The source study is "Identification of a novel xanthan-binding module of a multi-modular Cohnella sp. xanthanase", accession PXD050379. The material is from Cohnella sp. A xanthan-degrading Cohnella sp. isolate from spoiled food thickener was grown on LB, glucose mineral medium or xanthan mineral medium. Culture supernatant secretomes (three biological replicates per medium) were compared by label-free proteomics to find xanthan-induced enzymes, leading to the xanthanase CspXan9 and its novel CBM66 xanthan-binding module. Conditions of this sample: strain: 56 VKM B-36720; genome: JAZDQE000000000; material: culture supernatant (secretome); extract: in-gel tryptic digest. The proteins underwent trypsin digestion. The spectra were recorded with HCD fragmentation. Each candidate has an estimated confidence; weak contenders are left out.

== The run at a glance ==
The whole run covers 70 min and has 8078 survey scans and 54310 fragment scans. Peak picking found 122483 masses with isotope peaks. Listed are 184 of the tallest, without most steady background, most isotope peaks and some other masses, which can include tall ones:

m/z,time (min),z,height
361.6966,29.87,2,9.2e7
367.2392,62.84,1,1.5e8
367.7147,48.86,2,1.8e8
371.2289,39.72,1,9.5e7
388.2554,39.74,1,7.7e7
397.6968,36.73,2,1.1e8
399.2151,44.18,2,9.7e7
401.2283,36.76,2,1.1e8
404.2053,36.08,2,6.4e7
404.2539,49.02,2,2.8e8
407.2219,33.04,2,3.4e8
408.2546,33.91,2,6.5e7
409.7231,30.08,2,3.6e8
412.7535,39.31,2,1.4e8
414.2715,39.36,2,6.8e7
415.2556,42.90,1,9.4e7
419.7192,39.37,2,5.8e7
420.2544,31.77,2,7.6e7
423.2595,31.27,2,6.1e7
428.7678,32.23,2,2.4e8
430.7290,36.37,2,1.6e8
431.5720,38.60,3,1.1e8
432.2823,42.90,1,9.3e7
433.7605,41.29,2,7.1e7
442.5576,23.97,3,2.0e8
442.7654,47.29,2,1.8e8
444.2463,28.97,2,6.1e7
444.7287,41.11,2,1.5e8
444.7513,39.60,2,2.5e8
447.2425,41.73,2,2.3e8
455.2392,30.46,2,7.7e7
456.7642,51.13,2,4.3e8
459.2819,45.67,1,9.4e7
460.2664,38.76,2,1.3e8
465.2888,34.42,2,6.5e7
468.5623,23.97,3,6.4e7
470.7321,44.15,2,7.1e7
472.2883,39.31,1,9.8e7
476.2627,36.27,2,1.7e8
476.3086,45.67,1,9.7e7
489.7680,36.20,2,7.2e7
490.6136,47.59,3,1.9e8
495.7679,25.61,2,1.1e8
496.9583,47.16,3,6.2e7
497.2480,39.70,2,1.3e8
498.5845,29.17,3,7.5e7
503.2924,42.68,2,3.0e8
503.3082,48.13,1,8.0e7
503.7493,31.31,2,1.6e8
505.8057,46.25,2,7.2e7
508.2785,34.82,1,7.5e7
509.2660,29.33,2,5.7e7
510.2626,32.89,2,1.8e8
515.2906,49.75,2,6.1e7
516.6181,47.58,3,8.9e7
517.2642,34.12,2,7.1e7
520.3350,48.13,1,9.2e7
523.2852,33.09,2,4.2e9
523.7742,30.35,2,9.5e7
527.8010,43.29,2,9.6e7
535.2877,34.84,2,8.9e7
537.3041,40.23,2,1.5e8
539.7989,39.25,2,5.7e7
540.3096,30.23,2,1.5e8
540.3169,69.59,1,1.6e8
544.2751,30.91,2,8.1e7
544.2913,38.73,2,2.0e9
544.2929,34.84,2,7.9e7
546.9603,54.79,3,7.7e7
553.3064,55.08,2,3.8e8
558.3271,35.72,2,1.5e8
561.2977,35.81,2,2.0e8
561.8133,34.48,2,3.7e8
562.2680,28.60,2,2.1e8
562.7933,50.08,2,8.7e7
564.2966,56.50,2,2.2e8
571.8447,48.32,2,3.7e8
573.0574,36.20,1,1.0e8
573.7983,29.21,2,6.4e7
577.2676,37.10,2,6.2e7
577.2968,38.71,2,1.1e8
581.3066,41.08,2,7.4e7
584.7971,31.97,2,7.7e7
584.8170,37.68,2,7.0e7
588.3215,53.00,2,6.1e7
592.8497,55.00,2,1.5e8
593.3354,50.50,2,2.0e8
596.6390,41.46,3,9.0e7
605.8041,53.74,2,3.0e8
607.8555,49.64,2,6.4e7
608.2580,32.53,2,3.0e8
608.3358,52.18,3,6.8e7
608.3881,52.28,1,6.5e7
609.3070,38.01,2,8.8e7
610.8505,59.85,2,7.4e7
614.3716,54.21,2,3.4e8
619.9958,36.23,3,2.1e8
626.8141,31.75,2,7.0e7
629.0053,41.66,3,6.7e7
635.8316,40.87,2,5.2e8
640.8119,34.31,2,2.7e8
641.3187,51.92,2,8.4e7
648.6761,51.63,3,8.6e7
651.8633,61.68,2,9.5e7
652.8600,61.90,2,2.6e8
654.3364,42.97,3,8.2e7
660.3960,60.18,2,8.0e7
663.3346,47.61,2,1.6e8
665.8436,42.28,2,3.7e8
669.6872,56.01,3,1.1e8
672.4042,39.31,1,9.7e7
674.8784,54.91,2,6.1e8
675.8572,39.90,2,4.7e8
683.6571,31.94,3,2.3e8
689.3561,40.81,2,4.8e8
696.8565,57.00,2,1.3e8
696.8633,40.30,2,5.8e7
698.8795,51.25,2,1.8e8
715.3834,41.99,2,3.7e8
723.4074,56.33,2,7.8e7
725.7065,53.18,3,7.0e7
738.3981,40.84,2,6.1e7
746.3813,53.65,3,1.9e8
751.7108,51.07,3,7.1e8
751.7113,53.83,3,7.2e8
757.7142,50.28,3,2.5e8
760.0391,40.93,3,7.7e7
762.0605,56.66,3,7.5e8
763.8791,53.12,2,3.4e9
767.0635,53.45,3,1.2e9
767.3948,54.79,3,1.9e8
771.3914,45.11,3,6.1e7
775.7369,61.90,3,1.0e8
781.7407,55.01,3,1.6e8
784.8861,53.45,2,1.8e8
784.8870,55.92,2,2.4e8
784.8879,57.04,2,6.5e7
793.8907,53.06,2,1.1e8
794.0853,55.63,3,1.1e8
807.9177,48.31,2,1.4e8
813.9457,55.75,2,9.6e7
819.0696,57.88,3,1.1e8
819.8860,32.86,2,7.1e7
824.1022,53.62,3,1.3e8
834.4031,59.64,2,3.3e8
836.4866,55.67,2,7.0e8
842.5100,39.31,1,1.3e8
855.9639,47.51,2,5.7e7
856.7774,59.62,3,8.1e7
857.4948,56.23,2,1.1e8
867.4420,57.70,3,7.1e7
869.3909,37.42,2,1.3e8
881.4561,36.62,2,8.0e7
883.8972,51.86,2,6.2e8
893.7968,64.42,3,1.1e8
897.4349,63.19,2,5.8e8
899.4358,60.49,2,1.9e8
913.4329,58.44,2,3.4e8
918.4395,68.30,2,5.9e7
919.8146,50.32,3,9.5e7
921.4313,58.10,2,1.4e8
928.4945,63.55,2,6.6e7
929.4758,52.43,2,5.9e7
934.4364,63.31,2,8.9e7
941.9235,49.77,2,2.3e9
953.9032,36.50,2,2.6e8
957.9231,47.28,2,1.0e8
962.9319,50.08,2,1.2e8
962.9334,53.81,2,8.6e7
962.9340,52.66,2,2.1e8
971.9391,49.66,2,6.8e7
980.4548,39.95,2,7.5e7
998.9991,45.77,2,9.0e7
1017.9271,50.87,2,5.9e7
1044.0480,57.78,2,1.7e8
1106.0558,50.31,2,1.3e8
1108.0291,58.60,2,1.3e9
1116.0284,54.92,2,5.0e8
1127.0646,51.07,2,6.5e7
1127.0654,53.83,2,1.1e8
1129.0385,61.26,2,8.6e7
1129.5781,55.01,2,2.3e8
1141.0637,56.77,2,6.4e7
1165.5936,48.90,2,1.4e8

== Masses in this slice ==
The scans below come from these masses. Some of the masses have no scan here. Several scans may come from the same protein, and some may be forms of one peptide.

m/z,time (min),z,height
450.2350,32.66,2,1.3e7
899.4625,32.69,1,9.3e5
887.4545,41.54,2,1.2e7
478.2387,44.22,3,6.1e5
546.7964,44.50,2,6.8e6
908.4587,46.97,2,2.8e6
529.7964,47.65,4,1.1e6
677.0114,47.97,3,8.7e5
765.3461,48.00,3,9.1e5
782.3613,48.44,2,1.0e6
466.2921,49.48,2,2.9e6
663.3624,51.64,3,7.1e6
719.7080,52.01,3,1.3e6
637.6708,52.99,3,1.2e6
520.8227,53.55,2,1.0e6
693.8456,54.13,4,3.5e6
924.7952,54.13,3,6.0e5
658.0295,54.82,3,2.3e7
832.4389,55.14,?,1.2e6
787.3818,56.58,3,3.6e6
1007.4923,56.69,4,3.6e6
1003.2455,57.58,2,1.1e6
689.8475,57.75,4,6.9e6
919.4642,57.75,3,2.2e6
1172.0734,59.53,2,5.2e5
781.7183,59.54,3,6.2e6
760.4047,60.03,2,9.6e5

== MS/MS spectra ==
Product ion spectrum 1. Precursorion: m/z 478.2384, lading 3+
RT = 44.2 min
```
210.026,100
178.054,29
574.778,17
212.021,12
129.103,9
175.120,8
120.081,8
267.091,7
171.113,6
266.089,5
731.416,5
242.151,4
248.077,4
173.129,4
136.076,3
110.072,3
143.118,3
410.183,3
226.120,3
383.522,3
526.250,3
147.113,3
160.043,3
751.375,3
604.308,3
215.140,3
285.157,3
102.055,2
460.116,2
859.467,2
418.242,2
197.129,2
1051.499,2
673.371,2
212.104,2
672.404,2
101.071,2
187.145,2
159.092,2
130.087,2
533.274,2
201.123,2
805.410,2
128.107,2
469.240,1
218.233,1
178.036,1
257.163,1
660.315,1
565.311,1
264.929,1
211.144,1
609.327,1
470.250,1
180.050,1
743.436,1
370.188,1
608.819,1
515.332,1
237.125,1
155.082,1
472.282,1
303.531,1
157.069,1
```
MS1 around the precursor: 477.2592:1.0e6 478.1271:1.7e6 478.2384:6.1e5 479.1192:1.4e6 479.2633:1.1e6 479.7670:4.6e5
Interpretation: LGNPGGWFADKDR, 99%
From: Gfo/Idh/MocA family oxidoreductase (KB449_03405, A0ABT6TAX2, Cohnella hashimotonis)
Peak assignments: imm. F (120.081); a2 (143.118); imm. W (159.092); b2 (171.113); y1 (175.120); PGG internal (212.104); a3 (257.163); b3 (285.157); y10^3 (383.522); y3 (418.242); y9^2 (526.250); y4 (533.274); y10^2 (574.778); y5 (604.308); y12^2 (660.315); y6 (751.375); y9 (1051.499)

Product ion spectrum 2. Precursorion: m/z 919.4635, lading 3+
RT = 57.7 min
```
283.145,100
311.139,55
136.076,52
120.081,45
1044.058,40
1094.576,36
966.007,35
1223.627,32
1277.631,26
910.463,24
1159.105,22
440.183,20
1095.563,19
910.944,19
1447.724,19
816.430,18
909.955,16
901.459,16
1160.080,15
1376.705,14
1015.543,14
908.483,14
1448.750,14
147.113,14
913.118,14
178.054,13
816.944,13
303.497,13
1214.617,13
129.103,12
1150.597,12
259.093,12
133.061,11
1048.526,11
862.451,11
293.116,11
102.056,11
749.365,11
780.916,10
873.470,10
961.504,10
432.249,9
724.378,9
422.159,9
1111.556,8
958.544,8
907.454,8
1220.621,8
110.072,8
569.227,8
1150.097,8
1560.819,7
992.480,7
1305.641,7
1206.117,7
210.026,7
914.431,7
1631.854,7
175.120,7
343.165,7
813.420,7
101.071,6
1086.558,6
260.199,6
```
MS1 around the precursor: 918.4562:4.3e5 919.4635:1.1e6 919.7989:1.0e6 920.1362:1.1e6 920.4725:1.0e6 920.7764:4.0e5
Interpretation: FYEETGVDALAIAVGTAHGMYKGEVK, 99%
From: Class II fructose-1,6-bisphosphate aldolase (fba, A0ABT6TRJ3, Cohnella hashimotonis)
Peak assignments: imm. E (102.056); imm. H (110.072); imm. F (120.081); y1-18 (129.103); imm. Y (136.076); y1 (147.113); EE internal (259.093); a2 (283.145); YE internal (293.116); b2 (311.139); YEE internal (422.159); y4 (432.249); b3 (440.183); b4 (569.227); y14^2 (724.378); y15^2 (780.916); y16^2 (816.430); y18^2 (908.483); y19^2 (966.007); y20^2 (1015.543); y21^2 (1044.058); y9 (1048.526); y22^2 (1094.576); y23-18^2 (1150.097); y23-17^2 (1150.597); y23^2 (1159.105); y24-18^2 (1214.617); y11 (1220.621); y24^2 (1223.627); y12 (1277.631); b25^2 (1305.641); y13 (1376.705); y14 (1447.724); y15 (1560.819); y16 (1631.854)

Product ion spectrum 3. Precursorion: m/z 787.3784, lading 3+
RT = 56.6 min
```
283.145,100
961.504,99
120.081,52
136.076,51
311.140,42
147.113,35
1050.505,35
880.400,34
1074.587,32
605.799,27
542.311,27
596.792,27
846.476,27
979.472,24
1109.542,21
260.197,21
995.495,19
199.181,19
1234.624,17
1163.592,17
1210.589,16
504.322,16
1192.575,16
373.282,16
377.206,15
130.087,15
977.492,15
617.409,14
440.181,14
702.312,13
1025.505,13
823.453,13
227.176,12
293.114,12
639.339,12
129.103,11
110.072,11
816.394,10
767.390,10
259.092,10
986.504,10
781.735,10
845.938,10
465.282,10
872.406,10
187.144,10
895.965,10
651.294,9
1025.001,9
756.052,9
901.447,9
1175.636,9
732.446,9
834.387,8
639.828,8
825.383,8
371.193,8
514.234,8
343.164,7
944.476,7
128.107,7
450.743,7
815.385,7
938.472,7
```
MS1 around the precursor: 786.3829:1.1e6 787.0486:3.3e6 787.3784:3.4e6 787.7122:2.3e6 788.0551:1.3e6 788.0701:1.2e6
Interpretation: FYEETGVDALAIAVGTAHGM(ox)YK selected as M+1, 90%
From: Class II fructose-1,6-bisphosphate aldolase (fba, A0ABT6TRJ3, Cohnella hashimotonis)
Peak assignments: imm. H (110.072); imm. F (120.081); y1-18 (129.103); y1-17 (130.087); imm. Y (136.076); y1 (147.113); EE internal (259.092); a2 (283.145); YE internal (293.114); b2 (311.140); GVDA internal (343.164); DALA internal (371.193); b3 (440.181); y4 (514.234); y5 (651.294); y15^2 (767.390); y8 (880.400); y18^2 (895.965); y9 (979.472); y10-64 (986.504); y20^2 (1025.001); y20^2 M+1 (1025.505); y10 (1050.505); y11 (1163.592); y12 (1234.624)

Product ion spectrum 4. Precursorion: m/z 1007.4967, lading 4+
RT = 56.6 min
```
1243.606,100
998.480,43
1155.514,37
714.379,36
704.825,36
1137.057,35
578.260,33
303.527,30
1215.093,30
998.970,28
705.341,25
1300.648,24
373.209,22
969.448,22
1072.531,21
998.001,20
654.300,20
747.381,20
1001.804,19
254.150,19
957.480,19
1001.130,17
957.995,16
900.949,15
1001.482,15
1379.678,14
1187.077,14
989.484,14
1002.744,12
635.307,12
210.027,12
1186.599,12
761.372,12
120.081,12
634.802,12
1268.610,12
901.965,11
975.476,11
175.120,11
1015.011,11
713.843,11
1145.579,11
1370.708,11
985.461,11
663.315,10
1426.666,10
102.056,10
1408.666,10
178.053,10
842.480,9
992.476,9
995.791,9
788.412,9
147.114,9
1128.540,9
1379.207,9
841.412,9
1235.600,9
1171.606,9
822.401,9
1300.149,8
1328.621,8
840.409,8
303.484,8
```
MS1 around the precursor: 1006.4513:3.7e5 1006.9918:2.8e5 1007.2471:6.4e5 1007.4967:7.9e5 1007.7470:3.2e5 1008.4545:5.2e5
Interpretation: AAHAM(ox)GVSVEGELGTIGGVEDDLSVDEADASLAKPEEAIR selected as M+2, 85%
From: Class II fructose-1,6-bisphosphate aldolase (fba, A0ABT6TRJ3, Cohnella hashimotonis)
Peak assignments: imm. E (102.056); y1 (175.120); b12^2 (578.260); b13^2 (634.802); b13^2 M+1 (635.307); b7 (654.300); b14^2 (663.315); b15-18^2 (704.825); b15^2 (713.843); y6 (714.379); b16-18^2 (761.372); b9-18 (822.401); b9 (840.409); b9 M+1 (841.412); y7 (842.480); y17^2 (900.949); b10 (969.448); b21^2 (998.970); precursor-17^4 (1002.744); y19^2 (1015.011); y20^2 (1072.531); y21-17^2 (1128.540); y21^2 (1137.057); b12 (1155.514); y22^2 (1186.599); y23^2 (1215.093); y24^2 (1243.606); b13 (1268.610); y25^2 (1300.149); y25^2 M+1 (1300.648); b15-18 (1408.666); b15 (1426.666)

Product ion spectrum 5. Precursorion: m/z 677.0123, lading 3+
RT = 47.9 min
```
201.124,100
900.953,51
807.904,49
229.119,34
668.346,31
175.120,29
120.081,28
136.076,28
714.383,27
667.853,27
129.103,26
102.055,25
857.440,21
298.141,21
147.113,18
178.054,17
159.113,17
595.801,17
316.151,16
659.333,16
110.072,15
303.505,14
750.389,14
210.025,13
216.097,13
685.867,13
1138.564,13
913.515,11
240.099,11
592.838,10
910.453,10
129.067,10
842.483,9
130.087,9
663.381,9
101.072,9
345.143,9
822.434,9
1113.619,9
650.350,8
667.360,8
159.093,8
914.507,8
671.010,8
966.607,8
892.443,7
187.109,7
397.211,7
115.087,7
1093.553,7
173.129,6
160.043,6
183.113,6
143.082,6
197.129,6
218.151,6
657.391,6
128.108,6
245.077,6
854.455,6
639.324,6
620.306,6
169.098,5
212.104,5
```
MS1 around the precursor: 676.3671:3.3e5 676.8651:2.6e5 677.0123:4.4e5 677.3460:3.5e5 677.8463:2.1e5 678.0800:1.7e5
Interpretation: DLSVDEADASLAKPEEAIR, 99%
From: Class II fructose-1,6-bisphosphate aldolase (fba, A0ABT6TRJ3, Cohnella hashimotonis)
Peak assignments: imm. E (102.055); SV-28 internal (159.113); SV-18 internal (169.098); y1 (175.120); SV internal (187.109); a2 (201.124); b2 (229.119); DE internal (245.077); b3-18 (298.141); b3 (316.151); ADAS internal (345.143); b4-18 (397.211); y11^2 (592.838); y12^2 (650.350); precursor-18^3 (671.010); y13^2 (685.867); y6 (714.383); y14^2 (750.389); y15^2 (807.904); y7 (842.483); y16^2 (857.440); y17-17^2 (892.443); y17^2 (900.953); y8 (913.515); y10 (1113.619)

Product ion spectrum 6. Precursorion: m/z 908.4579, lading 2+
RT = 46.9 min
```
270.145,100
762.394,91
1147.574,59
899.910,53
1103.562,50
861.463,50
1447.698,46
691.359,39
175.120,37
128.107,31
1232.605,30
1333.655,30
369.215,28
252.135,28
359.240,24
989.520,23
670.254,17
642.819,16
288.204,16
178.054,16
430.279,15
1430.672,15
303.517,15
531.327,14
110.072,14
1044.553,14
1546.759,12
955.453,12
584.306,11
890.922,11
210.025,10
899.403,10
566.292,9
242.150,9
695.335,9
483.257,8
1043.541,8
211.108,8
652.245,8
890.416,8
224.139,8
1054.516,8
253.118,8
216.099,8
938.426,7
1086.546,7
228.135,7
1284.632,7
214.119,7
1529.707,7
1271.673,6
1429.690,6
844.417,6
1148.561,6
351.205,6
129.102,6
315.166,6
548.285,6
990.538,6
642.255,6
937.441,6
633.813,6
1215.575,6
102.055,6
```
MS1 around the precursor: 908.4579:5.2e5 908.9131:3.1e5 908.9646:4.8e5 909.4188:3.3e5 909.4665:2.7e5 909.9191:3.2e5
Interpretation: (ac)-INVNTENQVAC(cam)TAAIR, 30%
From: Class II fructose-1,6-bisphosphate aldolase (fba, A0ABT6TRJ3, Cohnella hashimotonis), if the peptide is right
Peak assignments: imm. E (102.055); a1 (128.107); y1 (175.120); NV internal (214.119); NT internal (216.099); QV internal (228.135); a2 (242.150); b2-18 (252.135); b2-17 (253.118); b2 (270.145); y2 (288.204); VNT internal (315.166); b3-18 (351.205); y3 (359.240); b3 (369.215); y4 (430.279); b4 (483.257); y5 (531.327); b5-18 (566.292); b5 (584.306); y6 (691.359); b6-18 (695.335); y7 (762.394); y8 (861.463); b8-18 (937.441); b8-17 (938.426); b8 (955.453); y9 (989.520); b9 (1054.516); y10-17 (1086.546); y10 (1103.562); y11-17 (1215.575); y11 (1232.605); y12 (1333.655); y13-18 (1429.690); y13-17 (1430.672); y13 (1447.698); y14 (1546.759)

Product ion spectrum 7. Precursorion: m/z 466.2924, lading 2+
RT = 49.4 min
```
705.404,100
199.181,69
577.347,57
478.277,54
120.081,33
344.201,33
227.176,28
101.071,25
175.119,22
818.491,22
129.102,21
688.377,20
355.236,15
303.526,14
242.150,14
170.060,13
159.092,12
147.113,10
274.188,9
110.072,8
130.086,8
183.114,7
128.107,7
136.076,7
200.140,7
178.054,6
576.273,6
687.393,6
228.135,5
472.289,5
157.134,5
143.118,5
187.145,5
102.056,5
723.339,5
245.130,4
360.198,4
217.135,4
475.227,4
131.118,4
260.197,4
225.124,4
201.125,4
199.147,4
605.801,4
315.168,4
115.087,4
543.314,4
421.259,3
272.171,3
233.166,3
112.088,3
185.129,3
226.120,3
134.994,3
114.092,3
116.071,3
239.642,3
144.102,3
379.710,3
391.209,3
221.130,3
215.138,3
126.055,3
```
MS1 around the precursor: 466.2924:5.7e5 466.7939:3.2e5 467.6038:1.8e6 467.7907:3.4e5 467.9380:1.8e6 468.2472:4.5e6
Interpretation: ILQVGFVR, 99%
From: Gfo/Idh/MocA family oxidoreductase (KB449_03405, A0ABT6TAX2, Cohnella hashimotonis)
Peak assignments: imm. Q (101.071); imm. R-17 (112.088); imm. F (120.081); y1 (175.119); a2 (199.181); QV-28 internal (200.140); b2 (227.176); QV internal (228.135); y4^2 (239.642); LQ internal (242.150); y2 (274.188); b3 (355.236); y3 (421.259); y4 (478.277); y5 (577.347); y6-17 (688.377); y6 (705.404); y7 (818.491)

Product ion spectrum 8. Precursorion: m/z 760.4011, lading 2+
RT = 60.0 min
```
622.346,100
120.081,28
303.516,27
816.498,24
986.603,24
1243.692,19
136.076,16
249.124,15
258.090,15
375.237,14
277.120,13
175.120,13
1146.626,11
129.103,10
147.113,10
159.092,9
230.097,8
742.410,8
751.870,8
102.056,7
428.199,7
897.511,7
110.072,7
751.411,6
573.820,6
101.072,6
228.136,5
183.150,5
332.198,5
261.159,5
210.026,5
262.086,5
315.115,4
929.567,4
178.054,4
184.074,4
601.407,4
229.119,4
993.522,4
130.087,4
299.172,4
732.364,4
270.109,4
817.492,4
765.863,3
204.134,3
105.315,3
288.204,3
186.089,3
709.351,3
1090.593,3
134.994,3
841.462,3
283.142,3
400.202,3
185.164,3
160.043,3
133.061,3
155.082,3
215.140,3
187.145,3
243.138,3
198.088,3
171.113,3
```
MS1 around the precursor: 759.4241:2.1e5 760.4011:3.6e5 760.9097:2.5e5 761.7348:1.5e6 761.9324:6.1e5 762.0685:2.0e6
Interpretation: FEPC(cam)GLSQLISLR, 99%
From: Glycogen synthase (glgA, A0ABT6TF46, Cohnella hashimotonis)
Peak assignments: imm. Q (101.072); imm. E (102.056); imm. F (120.081); GL internal (171.113); y1 (175.120); PC(cam)-28 internal (230.097); a2 (249.124); PC(cam) internal (258.090); b2 (277.120); y2 (288.204); PC(cam)G internal (315.115); y3 (375.237); PC(cam)GL internal (428.199); y10^2 (573.820); y5 (601.407); y11^2 (622.346); y7 (816.498); y9 (986.603); y10 (1146.626); y11 (1243.692)

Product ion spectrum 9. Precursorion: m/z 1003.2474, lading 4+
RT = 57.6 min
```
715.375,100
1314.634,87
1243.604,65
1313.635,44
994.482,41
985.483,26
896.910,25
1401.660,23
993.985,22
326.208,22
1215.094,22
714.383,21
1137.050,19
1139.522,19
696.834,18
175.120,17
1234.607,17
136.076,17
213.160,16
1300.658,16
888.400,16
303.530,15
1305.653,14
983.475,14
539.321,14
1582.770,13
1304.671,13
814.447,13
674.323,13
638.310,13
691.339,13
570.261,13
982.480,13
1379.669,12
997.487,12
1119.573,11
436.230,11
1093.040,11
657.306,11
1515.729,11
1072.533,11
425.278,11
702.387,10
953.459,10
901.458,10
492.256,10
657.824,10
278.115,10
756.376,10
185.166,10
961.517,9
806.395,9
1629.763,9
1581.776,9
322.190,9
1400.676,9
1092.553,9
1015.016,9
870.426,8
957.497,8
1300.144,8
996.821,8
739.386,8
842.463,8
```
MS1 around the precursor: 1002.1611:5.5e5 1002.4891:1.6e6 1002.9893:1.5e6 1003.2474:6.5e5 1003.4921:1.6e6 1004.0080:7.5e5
Interpretation: AAHAMGVSVEGELGTIGGVEDDLSVDEADASLAKPEEAIR selected as M+1, 90%
From: Class II fructose-1,6-bisphosphate aldolase (fba, A0ABT6TRJ3, Cohnella hashimotonis)
Peak assignments: y1 (175.120); b12^2 (570.261); b7 (638.310); b15-18^2 (696.834); y6 (714.383); b9-18 (806.395); b10 (953.459); y18^2 (957.497); y19^2 (1015.016); y20^2 (1072.533); y21^2 (1137.050); b12 (1139.522); y23^2 (1215.094); b13-18 (1234.607); y24^2 (1243.604); y25^2 (1300.144)

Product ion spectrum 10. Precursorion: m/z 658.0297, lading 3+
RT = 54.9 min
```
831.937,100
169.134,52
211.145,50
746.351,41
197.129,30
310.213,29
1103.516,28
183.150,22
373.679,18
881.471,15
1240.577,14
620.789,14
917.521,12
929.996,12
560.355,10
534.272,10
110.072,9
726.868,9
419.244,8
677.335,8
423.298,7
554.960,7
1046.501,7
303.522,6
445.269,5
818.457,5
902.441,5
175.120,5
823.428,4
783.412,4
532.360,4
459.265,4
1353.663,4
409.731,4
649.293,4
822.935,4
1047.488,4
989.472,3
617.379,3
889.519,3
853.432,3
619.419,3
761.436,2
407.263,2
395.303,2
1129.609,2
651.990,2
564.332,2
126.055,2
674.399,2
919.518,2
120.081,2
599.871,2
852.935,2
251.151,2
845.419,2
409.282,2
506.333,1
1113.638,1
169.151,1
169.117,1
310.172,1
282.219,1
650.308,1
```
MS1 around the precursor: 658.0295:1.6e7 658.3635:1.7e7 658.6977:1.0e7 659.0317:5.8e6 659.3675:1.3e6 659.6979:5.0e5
Interpretation: IPVPIVLHGGSGVPDDMIR, 99%
From: Class II fructose-1,6-bisphosphate aldolase (fba, A0ABT6TRJ3, Cohnella hashimotonis)
Peak assignments: imm. H (110.072); PV-28 internal (169.134); y1 (175.120); a2 (183.150); PV internal (197.129); b2 (211.145); LH internal (251.151); a3 (282.219); b3 (310.213); y6^2 (373.679); b4 (407.263); VPIV internal (409.282); y3 (419.244); PIVL internal (423.298); PVPIV internal (506.333); y4 (534.272); y16^3 (554.960); PIVLH internal (560.355); b12^2 (564.332); PIVLHG internal (617.379); b6 (619.419); y12^2 (620.789); y5 (649.293); y13^2 (677.335); y14^2 (726.868); y6 (746.351); y15^2 (783.412); y16-18^2 (822.935); y16-17^2 (823.428); y16^2 (831.937); y7 (845.419); y17^2 (881.471); y8 (902.441); y18^2 (929.996); y9 (989.472); y10 (1046.501); y11 (1103.516); y12 (1240.577); y13 (1353.663)

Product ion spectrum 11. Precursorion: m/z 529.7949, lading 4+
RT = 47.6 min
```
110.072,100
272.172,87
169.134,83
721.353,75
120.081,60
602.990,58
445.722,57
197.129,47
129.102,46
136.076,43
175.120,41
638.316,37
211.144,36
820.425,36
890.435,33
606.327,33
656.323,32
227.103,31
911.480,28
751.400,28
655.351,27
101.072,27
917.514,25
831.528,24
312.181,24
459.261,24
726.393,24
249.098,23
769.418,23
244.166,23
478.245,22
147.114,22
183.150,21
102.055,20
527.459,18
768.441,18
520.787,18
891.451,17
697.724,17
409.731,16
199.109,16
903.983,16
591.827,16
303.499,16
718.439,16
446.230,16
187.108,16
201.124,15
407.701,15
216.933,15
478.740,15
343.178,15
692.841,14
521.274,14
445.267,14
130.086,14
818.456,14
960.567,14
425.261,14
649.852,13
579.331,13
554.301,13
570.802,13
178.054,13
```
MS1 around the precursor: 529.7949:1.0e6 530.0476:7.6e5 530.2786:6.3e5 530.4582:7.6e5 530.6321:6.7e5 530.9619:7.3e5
Against scan 10, this peptide measures about 144.08 Da heavier. The peaks in common include scan 10's b2. Moved by the same mass, divided by the ion's charge: scan 10's y6 to 890.435 (y7 here), y6^2 to 445.722 (y7^2 here), y12^2 to 692.841 (y13^2 here), y16^2 to 903.983 (y17^2 here), y16^3 to 602.990 (y17^3 here).
Interpretation: IPVPIVLHGGSGVPDDM(ox)IRK, 90%
From: Class II fructose-1,6-bisphosphate aldolase (fba, A0ABT6TRJ3, Cohnella hashimotonis)
Peak assignments: imm. H (110.072); y1-18 (129.102); y1-17 (130.086); y1 (147.114); a2 (183.150); b2 (211.144); y7^2 (445.722); y17^3 (602.990); y13^2 (692.841); y7 (890.435); y17^2 (903.983)

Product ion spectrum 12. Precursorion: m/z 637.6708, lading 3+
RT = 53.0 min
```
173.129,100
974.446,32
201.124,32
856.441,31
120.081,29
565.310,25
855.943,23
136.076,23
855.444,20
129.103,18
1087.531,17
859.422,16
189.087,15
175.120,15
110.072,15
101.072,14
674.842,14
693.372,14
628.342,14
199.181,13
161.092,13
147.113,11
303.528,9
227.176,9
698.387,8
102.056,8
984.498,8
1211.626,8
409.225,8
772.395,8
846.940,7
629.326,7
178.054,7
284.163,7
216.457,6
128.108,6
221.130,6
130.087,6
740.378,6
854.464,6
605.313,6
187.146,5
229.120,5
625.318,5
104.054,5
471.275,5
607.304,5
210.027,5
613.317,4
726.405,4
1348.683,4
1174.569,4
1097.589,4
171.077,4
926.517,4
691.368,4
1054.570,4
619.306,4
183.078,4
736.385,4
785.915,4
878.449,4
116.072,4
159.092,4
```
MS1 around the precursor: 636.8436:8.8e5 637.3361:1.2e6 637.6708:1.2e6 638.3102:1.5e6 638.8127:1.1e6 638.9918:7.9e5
Interpretation: TVFTIHNLQYQGVFSR selected as M+1, 99%
From: Glycogen synthase (glgA, A0ABT6TF46, Cohnella hashimotonis)
Peak assignments: imm. Q (101.072); imm. H (110.072); imm. F (120.081); imm. Y (136.076); a2 (173.129); y1 (175.120); b2 (201.124); y3 (409.225); y5 (565.310); y11^2 (674.842); y6 (693.372); y14-17^2 (846.940); y14^2 (855.444); y14^2 M+1 (855.943); y7 (856.441); b8 (926.517); y8 (984.498); b9 (1054.570); y9 (1097.589); y10 (1211.626); y11 (1348.683)

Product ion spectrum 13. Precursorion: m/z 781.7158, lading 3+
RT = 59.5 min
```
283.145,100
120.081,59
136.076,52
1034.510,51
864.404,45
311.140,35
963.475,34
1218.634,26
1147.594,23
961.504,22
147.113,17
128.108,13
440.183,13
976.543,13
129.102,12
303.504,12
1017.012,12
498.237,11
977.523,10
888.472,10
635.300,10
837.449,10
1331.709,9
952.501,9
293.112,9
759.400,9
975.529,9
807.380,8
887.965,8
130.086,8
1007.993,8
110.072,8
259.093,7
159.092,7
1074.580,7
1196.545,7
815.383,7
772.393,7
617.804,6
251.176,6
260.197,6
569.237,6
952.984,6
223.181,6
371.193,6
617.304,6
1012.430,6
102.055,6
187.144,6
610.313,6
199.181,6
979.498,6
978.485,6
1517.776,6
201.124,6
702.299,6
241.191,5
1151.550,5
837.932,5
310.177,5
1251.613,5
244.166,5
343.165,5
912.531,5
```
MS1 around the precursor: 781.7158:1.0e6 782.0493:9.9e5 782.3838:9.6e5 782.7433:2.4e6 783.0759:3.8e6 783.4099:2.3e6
Against scan 2, the neutral mass is about 413.24 Da lighter. The peaks in common include scan 2's b2, b3 and y1. Shifted by that mass: scan 2's y11 to 807.380 (y7 here), y12 to 864.404 (y8 here), y13 to 963.475 (y9 here), y15 to 1147.594 (y11 here), y16 to 1218.634 (y12 here).
Interpretation: FYEETGVDALAIAVGTAHGMYK, 99%
From: Class II fructose-1,6-bisphosphate aldolase (fba, A0ABT6TRJ3, Cohnella hashimotonis)
Peak assignments: imm. E (102.055); imm. H (110.072); imm. F (120.081); y1-18 (129.102); y1-17 (130.086); imm. Y (136.076); y1 (147.113); EE internal (259.093); a2 (283.145); YE internal (293.112); y2 (310.177); b2 (311.140); GVDA internal (343.165); DALA internal (371.193); b3 (440.183); y4 (498.237); y5 (635.300); y15^2 (759.400); y7 (807.380); y17^2 (837.449); y8 (864.404); y18^2 (887.965); y18^2 M+1 (888.472); y9 (963.475); y20-18^2 (1007.993); b9 (1012.430); y20^2 (1017.012); y10 (1034.510); y11 (1147.594); b11 (1196.545); y12 (1218.634); y13 (1331.709); y15 (1517.776)

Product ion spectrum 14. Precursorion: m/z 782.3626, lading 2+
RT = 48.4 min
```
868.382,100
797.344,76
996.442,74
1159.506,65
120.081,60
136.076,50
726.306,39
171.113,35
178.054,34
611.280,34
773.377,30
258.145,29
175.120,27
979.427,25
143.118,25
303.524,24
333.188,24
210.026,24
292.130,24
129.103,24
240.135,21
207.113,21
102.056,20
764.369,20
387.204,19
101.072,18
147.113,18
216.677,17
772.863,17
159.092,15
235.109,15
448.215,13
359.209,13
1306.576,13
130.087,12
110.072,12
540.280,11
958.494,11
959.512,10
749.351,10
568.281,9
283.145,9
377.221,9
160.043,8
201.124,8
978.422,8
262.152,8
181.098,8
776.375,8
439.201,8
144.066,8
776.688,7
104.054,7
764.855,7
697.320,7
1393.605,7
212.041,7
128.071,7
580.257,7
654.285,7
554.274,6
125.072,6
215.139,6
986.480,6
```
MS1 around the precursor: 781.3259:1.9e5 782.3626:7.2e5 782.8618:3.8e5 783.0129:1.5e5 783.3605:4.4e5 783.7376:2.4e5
Interpretation: GLSFYQAADYDASR, 99%
From: Gfo/Idh/MocA family oxidoreductase (KB449_03405, A0ABT6TAX2, Cohnella hashimotonis)
Peak assignments: imm. Q (101.072); imm. F (120.081); imm. Y (136.076); a2 (143.118); b2 (171.113); y1 (175.120); LS internal (201.124); SF-28 internal (207.113); SF internal (235.109); b3-18 (240.135); b3 (258.145); y2 (262.152); YQ internal (292.130); y3 (333.188); b4-18 (387.204); FYQ internal (439.201); y4 (448.215); a5 (540.280); b5 (568.281); y10^2 (580.257); y5 (611.280); y6 (726.306); y7 (797.344); y8 (868.382); y9-18 (978.422); y9 (996.442); y10 (1159.506); y11 (1306.576); y12 (1393.605)

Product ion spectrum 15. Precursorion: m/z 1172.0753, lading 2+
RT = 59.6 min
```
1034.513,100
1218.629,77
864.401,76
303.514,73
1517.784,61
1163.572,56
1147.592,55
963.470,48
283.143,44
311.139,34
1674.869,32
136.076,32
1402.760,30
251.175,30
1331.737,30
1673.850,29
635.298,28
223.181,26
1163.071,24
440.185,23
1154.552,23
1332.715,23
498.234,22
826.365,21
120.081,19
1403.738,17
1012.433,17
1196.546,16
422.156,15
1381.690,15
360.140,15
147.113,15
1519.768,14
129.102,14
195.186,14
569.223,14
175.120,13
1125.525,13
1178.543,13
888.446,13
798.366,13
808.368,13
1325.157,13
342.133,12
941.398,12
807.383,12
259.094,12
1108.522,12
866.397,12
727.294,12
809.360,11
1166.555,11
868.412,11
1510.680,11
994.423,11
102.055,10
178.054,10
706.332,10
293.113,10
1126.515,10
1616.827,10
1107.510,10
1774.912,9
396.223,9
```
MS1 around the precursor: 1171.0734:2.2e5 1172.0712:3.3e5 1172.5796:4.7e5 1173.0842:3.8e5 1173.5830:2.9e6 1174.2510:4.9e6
Same neutral mass as scan 13, in a different charge state and at about the same time. Shared peaks include that scan's y7, y8, y9, y10, y11, y12, y13 and y15.
Interpretation: FYEETGVDALAIAVGTAHGMYK, 99%
From: Class II fructose-1,6-bisphosphate aldolase (fba, A0ABT6TRJ3, Cohnella hashimotonis)
Peak assignments: imm. E (102.055); imm. F (120.081); y1-18 (129.102); imm. Y (136.076); y1 (147.113); EE internal (259.094); a2 (283.143); YE internal (293.113); b2 (311.139); EET internal (360.140); YEE internal (422.156); b3 (440.185); y4 (498.234); b4 (569.223); y5 (635.298); y6 (706.332); b6 (727.294); a7 (798.366); y7 (807.383); b7 (826.365); y8 (864.401); b8 (941.398); y9 (963.470); b9-18 (994.423); b9 (1012.433); y10 (1034.513); b10-18 (1107.510); b10-18 M+1 (1108.522); b10 (1125.525); y11 (1147.592); precursor-18^2 (1163.071); precursor-17^2 (1163.572); b11-18 (1178.543); b11 (1196.546); y12 (1218.629); y13 (1331.737); y14 (1402.760); y15 (1517.784); y16 (1616.827); y17 (1673.850); y18 (1774.912)

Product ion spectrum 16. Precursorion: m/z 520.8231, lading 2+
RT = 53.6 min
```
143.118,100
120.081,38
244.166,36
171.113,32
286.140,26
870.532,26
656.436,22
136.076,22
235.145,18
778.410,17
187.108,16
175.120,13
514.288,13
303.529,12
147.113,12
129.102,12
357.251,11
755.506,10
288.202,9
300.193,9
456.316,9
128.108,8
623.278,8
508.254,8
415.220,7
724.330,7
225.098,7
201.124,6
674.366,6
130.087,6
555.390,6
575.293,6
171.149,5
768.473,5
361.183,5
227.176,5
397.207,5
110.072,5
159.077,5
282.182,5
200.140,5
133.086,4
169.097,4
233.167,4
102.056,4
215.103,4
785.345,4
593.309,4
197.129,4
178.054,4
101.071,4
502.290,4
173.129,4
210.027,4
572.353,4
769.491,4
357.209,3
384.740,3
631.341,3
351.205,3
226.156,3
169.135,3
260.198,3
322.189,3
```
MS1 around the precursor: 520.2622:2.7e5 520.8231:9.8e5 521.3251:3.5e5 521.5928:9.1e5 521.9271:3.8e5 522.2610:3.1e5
Interpretation: GIDVTVVLPK, 99%
From: Glycogen synthase (glgA, A0ABT6TF46, Cohnella hashimotonis)
Peak assignments: y1-18 (129.102); y1-17 (130.087); a2 (143.118); y1 (147.113); b2 (171.113); VT-28 internal (173.129); DV-28 internal (187.108); VT internal (201.124); DV internal (215.103); y2-18 (226.156); y2 (244.166); VTV-18 internal (282.182); b3 (286.140); VTV internal (300.193); y3 (357.251); DVTV internal (415.220); y4 (456.316); y5 (555.390); y6 (656.436); y7 (755.506); y8 (870.532)

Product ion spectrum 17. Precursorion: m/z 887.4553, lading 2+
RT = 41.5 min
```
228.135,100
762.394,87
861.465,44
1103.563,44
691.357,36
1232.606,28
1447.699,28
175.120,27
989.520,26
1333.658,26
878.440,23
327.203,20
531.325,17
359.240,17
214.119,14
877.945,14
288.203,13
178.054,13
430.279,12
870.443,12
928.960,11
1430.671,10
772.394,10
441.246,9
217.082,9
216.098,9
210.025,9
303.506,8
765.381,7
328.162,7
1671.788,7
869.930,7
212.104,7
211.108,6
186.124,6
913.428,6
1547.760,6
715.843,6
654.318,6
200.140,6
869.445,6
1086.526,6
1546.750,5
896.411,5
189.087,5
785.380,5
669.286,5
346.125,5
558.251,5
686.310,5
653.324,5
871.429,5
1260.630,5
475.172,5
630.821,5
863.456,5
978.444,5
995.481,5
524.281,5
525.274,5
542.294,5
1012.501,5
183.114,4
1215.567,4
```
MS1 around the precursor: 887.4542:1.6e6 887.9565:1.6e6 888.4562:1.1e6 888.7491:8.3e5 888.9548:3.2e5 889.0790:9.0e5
Interpretation: INVNTENQVAC(cam)TAAIR, 99%
From: Class II fructose-1,6-bisphosphate aldolase (fba, A0ABT6TRJ3, Cohnella hashimotonis)
Peak assignments: y1 (175.120); NV-28 internal (186.124); a2 (200.140); b2-17 (211.108); NV internal (214.119); NT internal (216.098); b2 (228.135); y2 (288.203); b3 (327.203); NVN internal (328.162); y3 (359.240); y4 (430.279); b4 (441.246); b5-18 (524.281); y5 (531.325); b5 (542.294); b6-18 (653.324); y6 (691.357); y13-17^2 (715.843); y7 (762.394); b7 (785.380); y8 (861.465); precursor-18^2 (878.440); b8-17 (896.411); y9 (989.520); b9-17 (995.481); b9 (1012.501); y10 (1103.563); y11 (1232.606); y12 (1333.658); y13-17 (1430.671); y13 (1447.699)

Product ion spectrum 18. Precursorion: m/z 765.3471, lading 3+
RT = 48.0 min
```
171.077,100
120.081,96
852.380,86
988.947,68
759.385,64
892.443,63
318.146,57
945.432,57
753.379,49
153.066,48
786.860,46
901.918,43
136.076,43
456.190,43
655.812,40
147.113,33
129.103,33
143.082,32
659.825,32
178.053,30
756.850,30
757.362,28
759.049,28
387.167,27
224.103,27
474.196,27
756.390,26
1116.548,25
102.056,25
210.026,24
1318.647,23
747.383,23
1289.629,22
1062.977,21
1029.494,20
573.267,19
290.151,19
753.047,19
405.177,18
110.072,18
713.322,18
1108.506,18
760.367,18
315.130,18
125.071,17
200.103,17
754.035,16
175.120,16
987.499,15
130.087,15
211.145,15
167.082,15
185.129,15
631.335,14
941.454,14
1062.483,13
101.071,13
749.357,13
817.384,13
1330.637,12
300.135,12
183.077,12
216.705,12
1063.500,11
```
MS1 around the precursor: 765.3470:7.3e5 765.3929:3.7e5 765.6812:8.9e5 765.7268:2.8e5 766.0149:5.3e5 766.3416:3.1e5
Interpretation: (ac)-AGFSSVMFDGSHHPYEENIK, 80%
From: Class II fructose-1,6-bisphosphate aldolase (fba, A0ABT6TRJ3, Cohnella hashimotonis), if the peptide is right
Peak assignments: imm. E (102.056); imm. H (110.072); imm. F (120.081); y1-18 (129.103); y1-17 (130.087); imm. Y (136.076); a2 (143.082); y1 (147.113); b2-18 (153.066); b2 (171.077); a3 (290.151); b3-18 (300.135); b3 (318.146); b4-18 (387.167); b4 (405.177); b5-18 (474.196); b6-18 (573.267); y11^2 (655.812); y12^2 (713.322); y13^2 (786.860); y14^2 (852.380); y7 (892.443); y15^2 (901.918); y16^2 (945.432); y17^2 (988.947); y8 (1029.494); y18^2 (1062.483); y18^2 M+1 (1062.977)

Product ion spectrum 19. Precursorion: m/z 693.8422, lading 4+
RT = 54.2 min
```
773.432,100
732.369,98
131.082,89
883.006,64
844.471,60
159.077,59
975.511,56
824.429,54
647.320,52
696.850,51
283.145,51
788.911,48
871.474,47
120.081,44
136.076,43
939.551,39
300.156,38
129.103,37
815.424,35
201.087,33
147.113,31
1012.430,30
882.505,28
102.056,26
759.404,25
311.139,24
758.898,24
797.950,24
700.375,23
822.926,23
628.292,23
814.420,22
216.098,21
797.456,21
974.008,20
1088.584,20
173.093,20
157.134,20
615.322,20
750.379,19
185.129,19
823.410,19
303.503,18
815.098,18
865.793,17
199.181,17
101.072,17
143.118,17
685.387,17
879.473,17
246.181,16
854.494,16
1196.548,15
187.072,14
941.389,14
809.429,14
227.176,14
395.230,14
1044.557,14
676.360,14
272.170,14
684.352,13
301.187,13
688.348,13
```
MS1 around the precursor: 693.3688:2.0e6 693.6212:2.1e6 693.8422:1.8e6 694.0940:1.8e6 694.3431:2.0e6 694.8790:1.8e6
Compared with scan 2, the neutral mass is about 15.97 Da heavier. Recurring here: scan 2's b2 and y1. Moved by the same mass, divided by the ion's charge: scan 2's y14^2 to 732.369, y15^2 to 788.911, y16^2 to 824.429, y19^2 to 974.008.
Interpretation: FYEETGVDALAIAVGTAHGM(ox)YKGEVK, 90%
From: Class II fructose-1,6-bisphosphate aldolase (fba, A0ABT6TRJ3, Cohnella hashimotonis)
Peak assignments: imm. E (102.056); imm. F (120.081); y1-18 (129.103); imm. Y (136.076); y1 (147.113); y2 (246.181); a2 (283.145); DAL internal (300.156); b2 (311.139); y12^2 (647.320); y13^2 (696.850); y14-64^2 (700.375); y14^2 (732.369); y15^2 (788.911); y16-18^2 (815.424); y16^2 (824.429); b8 (941.389); y19^2 (974.008); b9 (1012.430); b11 (1196.548)

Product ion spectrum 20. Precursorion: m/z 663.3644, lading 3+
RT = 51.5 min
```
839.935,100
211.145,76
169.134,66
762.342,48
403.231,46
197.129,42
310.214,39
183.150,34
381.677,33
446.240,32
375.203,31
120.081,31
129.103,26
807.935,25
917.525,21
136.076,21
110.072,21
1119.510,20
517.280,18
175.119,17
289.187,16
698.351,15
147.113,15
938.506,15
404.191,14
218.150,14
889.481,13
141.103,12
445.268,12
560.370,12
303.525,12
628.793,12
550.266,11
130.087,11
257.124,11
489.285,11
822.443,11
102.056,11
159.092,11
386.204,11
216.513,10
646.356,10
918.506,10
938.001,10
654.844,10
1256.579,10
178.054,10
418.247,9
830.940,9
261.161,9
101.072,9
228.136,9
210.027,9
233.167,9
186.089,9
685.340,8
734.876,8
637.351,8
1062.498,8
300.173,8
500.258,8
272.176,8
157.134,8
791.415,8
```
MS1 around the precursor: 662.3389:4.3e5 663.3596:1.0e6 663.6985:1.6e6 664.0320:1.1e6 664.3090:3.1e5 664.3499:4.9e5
Relative to scan 10, the neutral mass is about 16.00 Da heavier. Shared peaks include that scan's b2, b3 and y1. Shifted by that mass, divided by the ion's charge: scan 10's y4 to 550.266, y6 to 762.342, y6^2 to 381.677, y10 to 1062.498, y11 to 1119.510.
Interpretation: IPVPIVLHGGSGVPDDM(ox)IR, 99%
From: Class II fructose-1,6-bisphosphate aldolase (fba, A0ABT6TRJ3, Cohnella hashimotonis)
Peak assignments: imm. H (110.072); y1 (175.119); a2 (183.150); b2 (211.145); b3 (310.214); y6^2 (381.677); y4 (550.266); y12^2 (628.793); y13^2 (685.340); y6-64 (698.351); y14^2 (734.876); y6 (762.342); y15^2 (791.415); y16-64^2 (807.935); y16-18^2 (830.940); y16^2 (839.935); y17^2 (889.481); y18^2 (938.001); y18^2 M+1 (938.506); y10 (1062.498); y11 (1119.510); y12 (1256.579)

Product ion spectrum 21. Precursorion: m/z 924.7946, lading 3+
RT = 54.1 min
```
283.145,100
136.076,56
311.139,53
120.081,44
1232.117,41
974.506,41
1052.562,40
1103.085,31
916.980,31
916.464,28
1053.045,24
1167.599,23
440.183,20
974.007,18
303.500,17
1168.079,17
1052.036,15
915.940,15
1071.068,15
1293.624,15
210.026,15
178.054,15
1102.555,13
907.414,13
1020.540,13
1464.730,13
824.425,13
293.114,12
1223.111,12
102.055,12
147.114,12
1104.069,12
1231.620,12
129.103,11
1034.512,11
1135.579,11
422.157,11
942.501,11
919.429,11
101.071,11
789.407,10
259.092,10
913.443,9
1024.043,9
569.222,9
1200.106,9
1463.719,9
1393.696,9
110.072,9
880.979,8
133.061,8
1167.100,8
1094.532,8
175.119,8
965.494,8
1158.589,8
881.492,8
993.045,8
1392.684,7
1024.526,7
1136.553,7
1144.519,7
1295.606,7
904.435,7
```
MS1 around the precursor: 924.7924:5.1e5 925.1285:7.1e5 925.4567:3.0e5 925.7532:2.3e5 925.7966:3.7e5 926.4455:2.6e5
The same neutral mass as scan 19, in a different charge state and at about the same time. Recurring here: that scan's b2, y1, y16^2 and y19^2.
Interpretation: FYEETGVDALAIAVGTAHGM(ox)YKGEVK, 90%
From: Class II fructose-1,6-bisphosphate aldolase (fba, A0ABT6TRJ3, Cohnella hashimotonis)
Peak assignments: imm. E (102.055); imm. H (110.072); imm. F (120.081); y1-18 (129.103); imm. Y (136.076); y1 (147.114); EE internal (259.092); a2 (283.145); YE internal (293.114); b2 (311.139); YEE internal (422.157); b3 (440.183); b4 (569.222); y16^2 (824.425); y17^2 (880.979); y19-17^2 (965.494); y19^2 (974.007); y19^2 M+1 (974.506); y21^2 (1052.036); y22^2 (1102.555); y10 (1135.579); y23-17^2 (1158.589); y23^2 (1167.100); y24-17^2 (1223.111); y24^2 (1231.620); y12 (1293.624); y13 (1392.684); y13 M+1 (1393.696); y14 (1463.719); y14 M+1 (1464.730)

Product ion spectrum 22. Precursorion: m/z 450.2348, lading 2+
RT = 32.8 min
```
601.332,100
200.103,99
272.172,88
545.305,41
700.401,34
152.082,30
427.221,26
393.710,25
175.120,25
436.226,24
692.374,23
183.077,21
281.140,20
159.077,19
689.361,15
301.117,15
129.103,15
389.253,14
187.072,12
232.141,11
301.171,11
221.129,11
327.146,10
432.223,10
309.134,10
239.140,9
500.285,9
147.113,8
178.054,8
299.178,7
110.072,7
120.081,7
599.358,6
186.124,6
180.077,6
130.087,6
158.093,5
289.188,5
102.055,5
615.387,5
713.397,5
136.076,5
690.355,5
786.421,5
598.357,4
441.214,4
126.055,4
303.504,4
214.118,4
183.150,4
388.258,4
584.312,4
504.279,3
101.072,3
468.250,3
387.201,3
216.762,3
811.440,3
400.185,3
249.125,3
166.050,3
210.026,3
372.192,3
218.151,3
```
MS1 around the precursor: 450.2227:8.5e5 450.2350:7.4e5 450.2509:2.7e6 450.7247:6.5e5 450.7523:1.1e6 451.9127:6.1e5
Interpretation: DANVIDPR, 99%
From: Class II fructose-1,6-bisphosphate aldolase (fba, A0ABT6TRJ3, Cohnella hashimotonis)
Peak assignments: y1-17 (158.093); a2 (159.077); y1 (175.120); b2 (187.072); y2 (272.172); b3 (301.117); a4 (372.192); y3 (387.201); b4 (400.185); y4 (500.285); y5 (599.358); y6 (713.397)

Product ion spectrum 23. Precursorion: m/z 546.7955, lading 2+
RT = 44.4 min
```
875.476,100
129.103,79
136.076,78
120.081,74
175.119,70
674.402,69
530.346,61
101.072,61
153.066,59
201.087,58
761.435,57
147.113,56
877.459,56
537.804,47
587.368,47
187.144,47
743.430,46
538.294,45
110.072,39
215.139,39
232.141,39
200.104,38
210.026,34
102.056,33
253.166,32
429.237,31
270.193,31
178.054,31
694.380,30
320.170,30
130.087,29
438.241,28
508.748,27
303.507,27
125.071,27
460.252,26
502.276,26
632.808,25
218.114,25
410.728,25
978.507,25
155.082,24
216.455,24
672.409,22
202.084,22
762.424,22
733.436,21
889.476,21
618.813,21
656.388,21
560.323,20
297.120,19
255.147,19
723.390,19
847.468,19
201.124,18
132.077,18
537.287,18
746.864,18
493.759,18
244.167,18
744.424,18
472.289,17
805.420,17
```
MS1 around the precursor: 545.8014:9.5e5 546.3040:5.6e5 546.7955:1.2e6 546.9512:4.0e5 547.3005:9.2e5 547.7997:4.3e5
Interpretation: IRLFGSSNQA, 95%
From: Class II fructose-1,6-bisphosphate aldolase (fba, A0ABT6TRJ3, Cohnella hashimotonis)
Peak assignments: imm. Q (101.072); imm. F (120.081); y2-18 (200.104); y2-17 (201.087); y2 (218.114); b2-17 (253.166); b2 (270.193); b8-18^2 (429.237); b8^2 (438.241); b9-17^2 (493.759); b9^2 (502.276); b4 (530.346); b5 (587.368); b6-18 (656.388); b6 (674.402); a7 (733.436); b7-18 (743.430); b7 (761.435); b8 (875.476)

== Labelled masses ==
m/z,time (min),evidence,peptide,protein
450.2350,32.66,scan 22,DANVIDPR,fba
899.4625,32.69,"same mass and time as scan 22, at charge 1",DANVIDPR,fba
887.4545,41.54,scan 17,INVNTENQVAC(cam)TAAIR,fba
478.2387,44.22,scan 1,LGNPGGWFADKDR,Gfo/Idh/MocA family oxidoreductase (A0ABT6TAX2)
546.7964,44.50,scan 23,IRLFGSSNQA,fba
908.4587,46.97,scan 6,(ac)-INVNTENQVAC(cam)TAAIR (only a guess),"fba, if the peptide is right"
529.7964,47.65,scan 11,IPVPIVLHGGSGVPDDM(ox)IRK,fba
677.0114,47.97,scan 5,DLSVDEADASLAKPEEAIR,fba
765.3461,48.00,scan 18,(ac)-AGFSSVMFDGSHHPYEENIK (uncertain),"fba, if the peptide is right"
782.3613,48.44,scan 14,GLSFYQAADYDASR,Gfo/Idh/MocA family oxidoreductase (A0ABT6TAX2)
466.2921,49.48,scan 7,ILQVGFVR,Gfo/Idh/MocA family oxidoreductase (A0ABT6TAX2)
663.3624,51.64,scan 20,IPVPIVLHGGSGVPDDM(ox)IR,fba
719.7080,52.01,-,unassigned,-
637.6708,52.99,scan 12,TVFTIHNLQYQGVFSR selected as M+1,glgA
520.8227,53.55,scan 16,GIDVTVVLPK,glgA
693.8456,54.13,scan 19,FYEETGVDALAIAVGTAHGM(ox)YKGEVK,fba
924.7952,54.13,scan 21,FYEETGVDALAIAVGTAHGM(ox)YKGEVK,fba
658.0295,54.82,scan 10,IPVPIVLHGGSGVPDDMIR,fba
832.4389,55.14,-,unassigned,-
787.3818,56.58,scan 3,FYEETGVDALAIAVGTAHGM(ox)YK selected as M+1,fba
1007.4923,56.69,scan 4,AAHAM(ox)GVSVEGELGTIGGVEDDLSVDEADASLAKPEEAIR selected as M+2,fba
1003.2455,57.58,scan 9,AAHAMGVSVEGELGTIGGVEDDLSVDEADASLAKPEEAIR selected as M+1,fba
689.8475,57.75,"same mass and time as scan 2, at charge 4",FYEETGVDALAIAVGTAHGMYKGEVK,fba
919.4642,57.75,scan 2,FYEETGVDALAIAVGTAHGMYKGEVK,fba
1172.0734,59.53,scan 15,FYEETGVDALAIAVGTAHGMYK,fba
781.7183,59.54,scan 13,FYEETGVDALAIAVGTAHGMYK,fba
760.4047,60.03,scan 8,FEPC(cam)GLSQLISLR,glgA

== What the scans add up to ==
- Scans 1, 7 and 14: 3 peptides of Gfo/Idh/MocA family oxidoreductase (KB449_03405, A0ABT6TAX2, Cohnella hashimotonis). These scans cover residues 118-125, 157-169 and 214-227 of its 352 residues.
- Scans 2, 3, 4, 5, 9, 10, 11, 13, 15, 17, 19, 20, 21, 22 and 23: 9 peptides of Class II fructose-1,6-bisphosphate aldolase (fba, A0ABT6TRJ3, Cohnella hashimotonis). These scans cover residues 123-188, 201-220, 229-244, 250-257 and 275-284 of its 284 residues. Scans 6 and 18 may belong here too.
- Scans 8, 12 and 16: 3 peptides of Glycogen synthase (glgA, A0ABT6TF46, Cohnella hashimotonis). These scans cover residues 34-43, 158-173 and 376-388 of its 476 residues.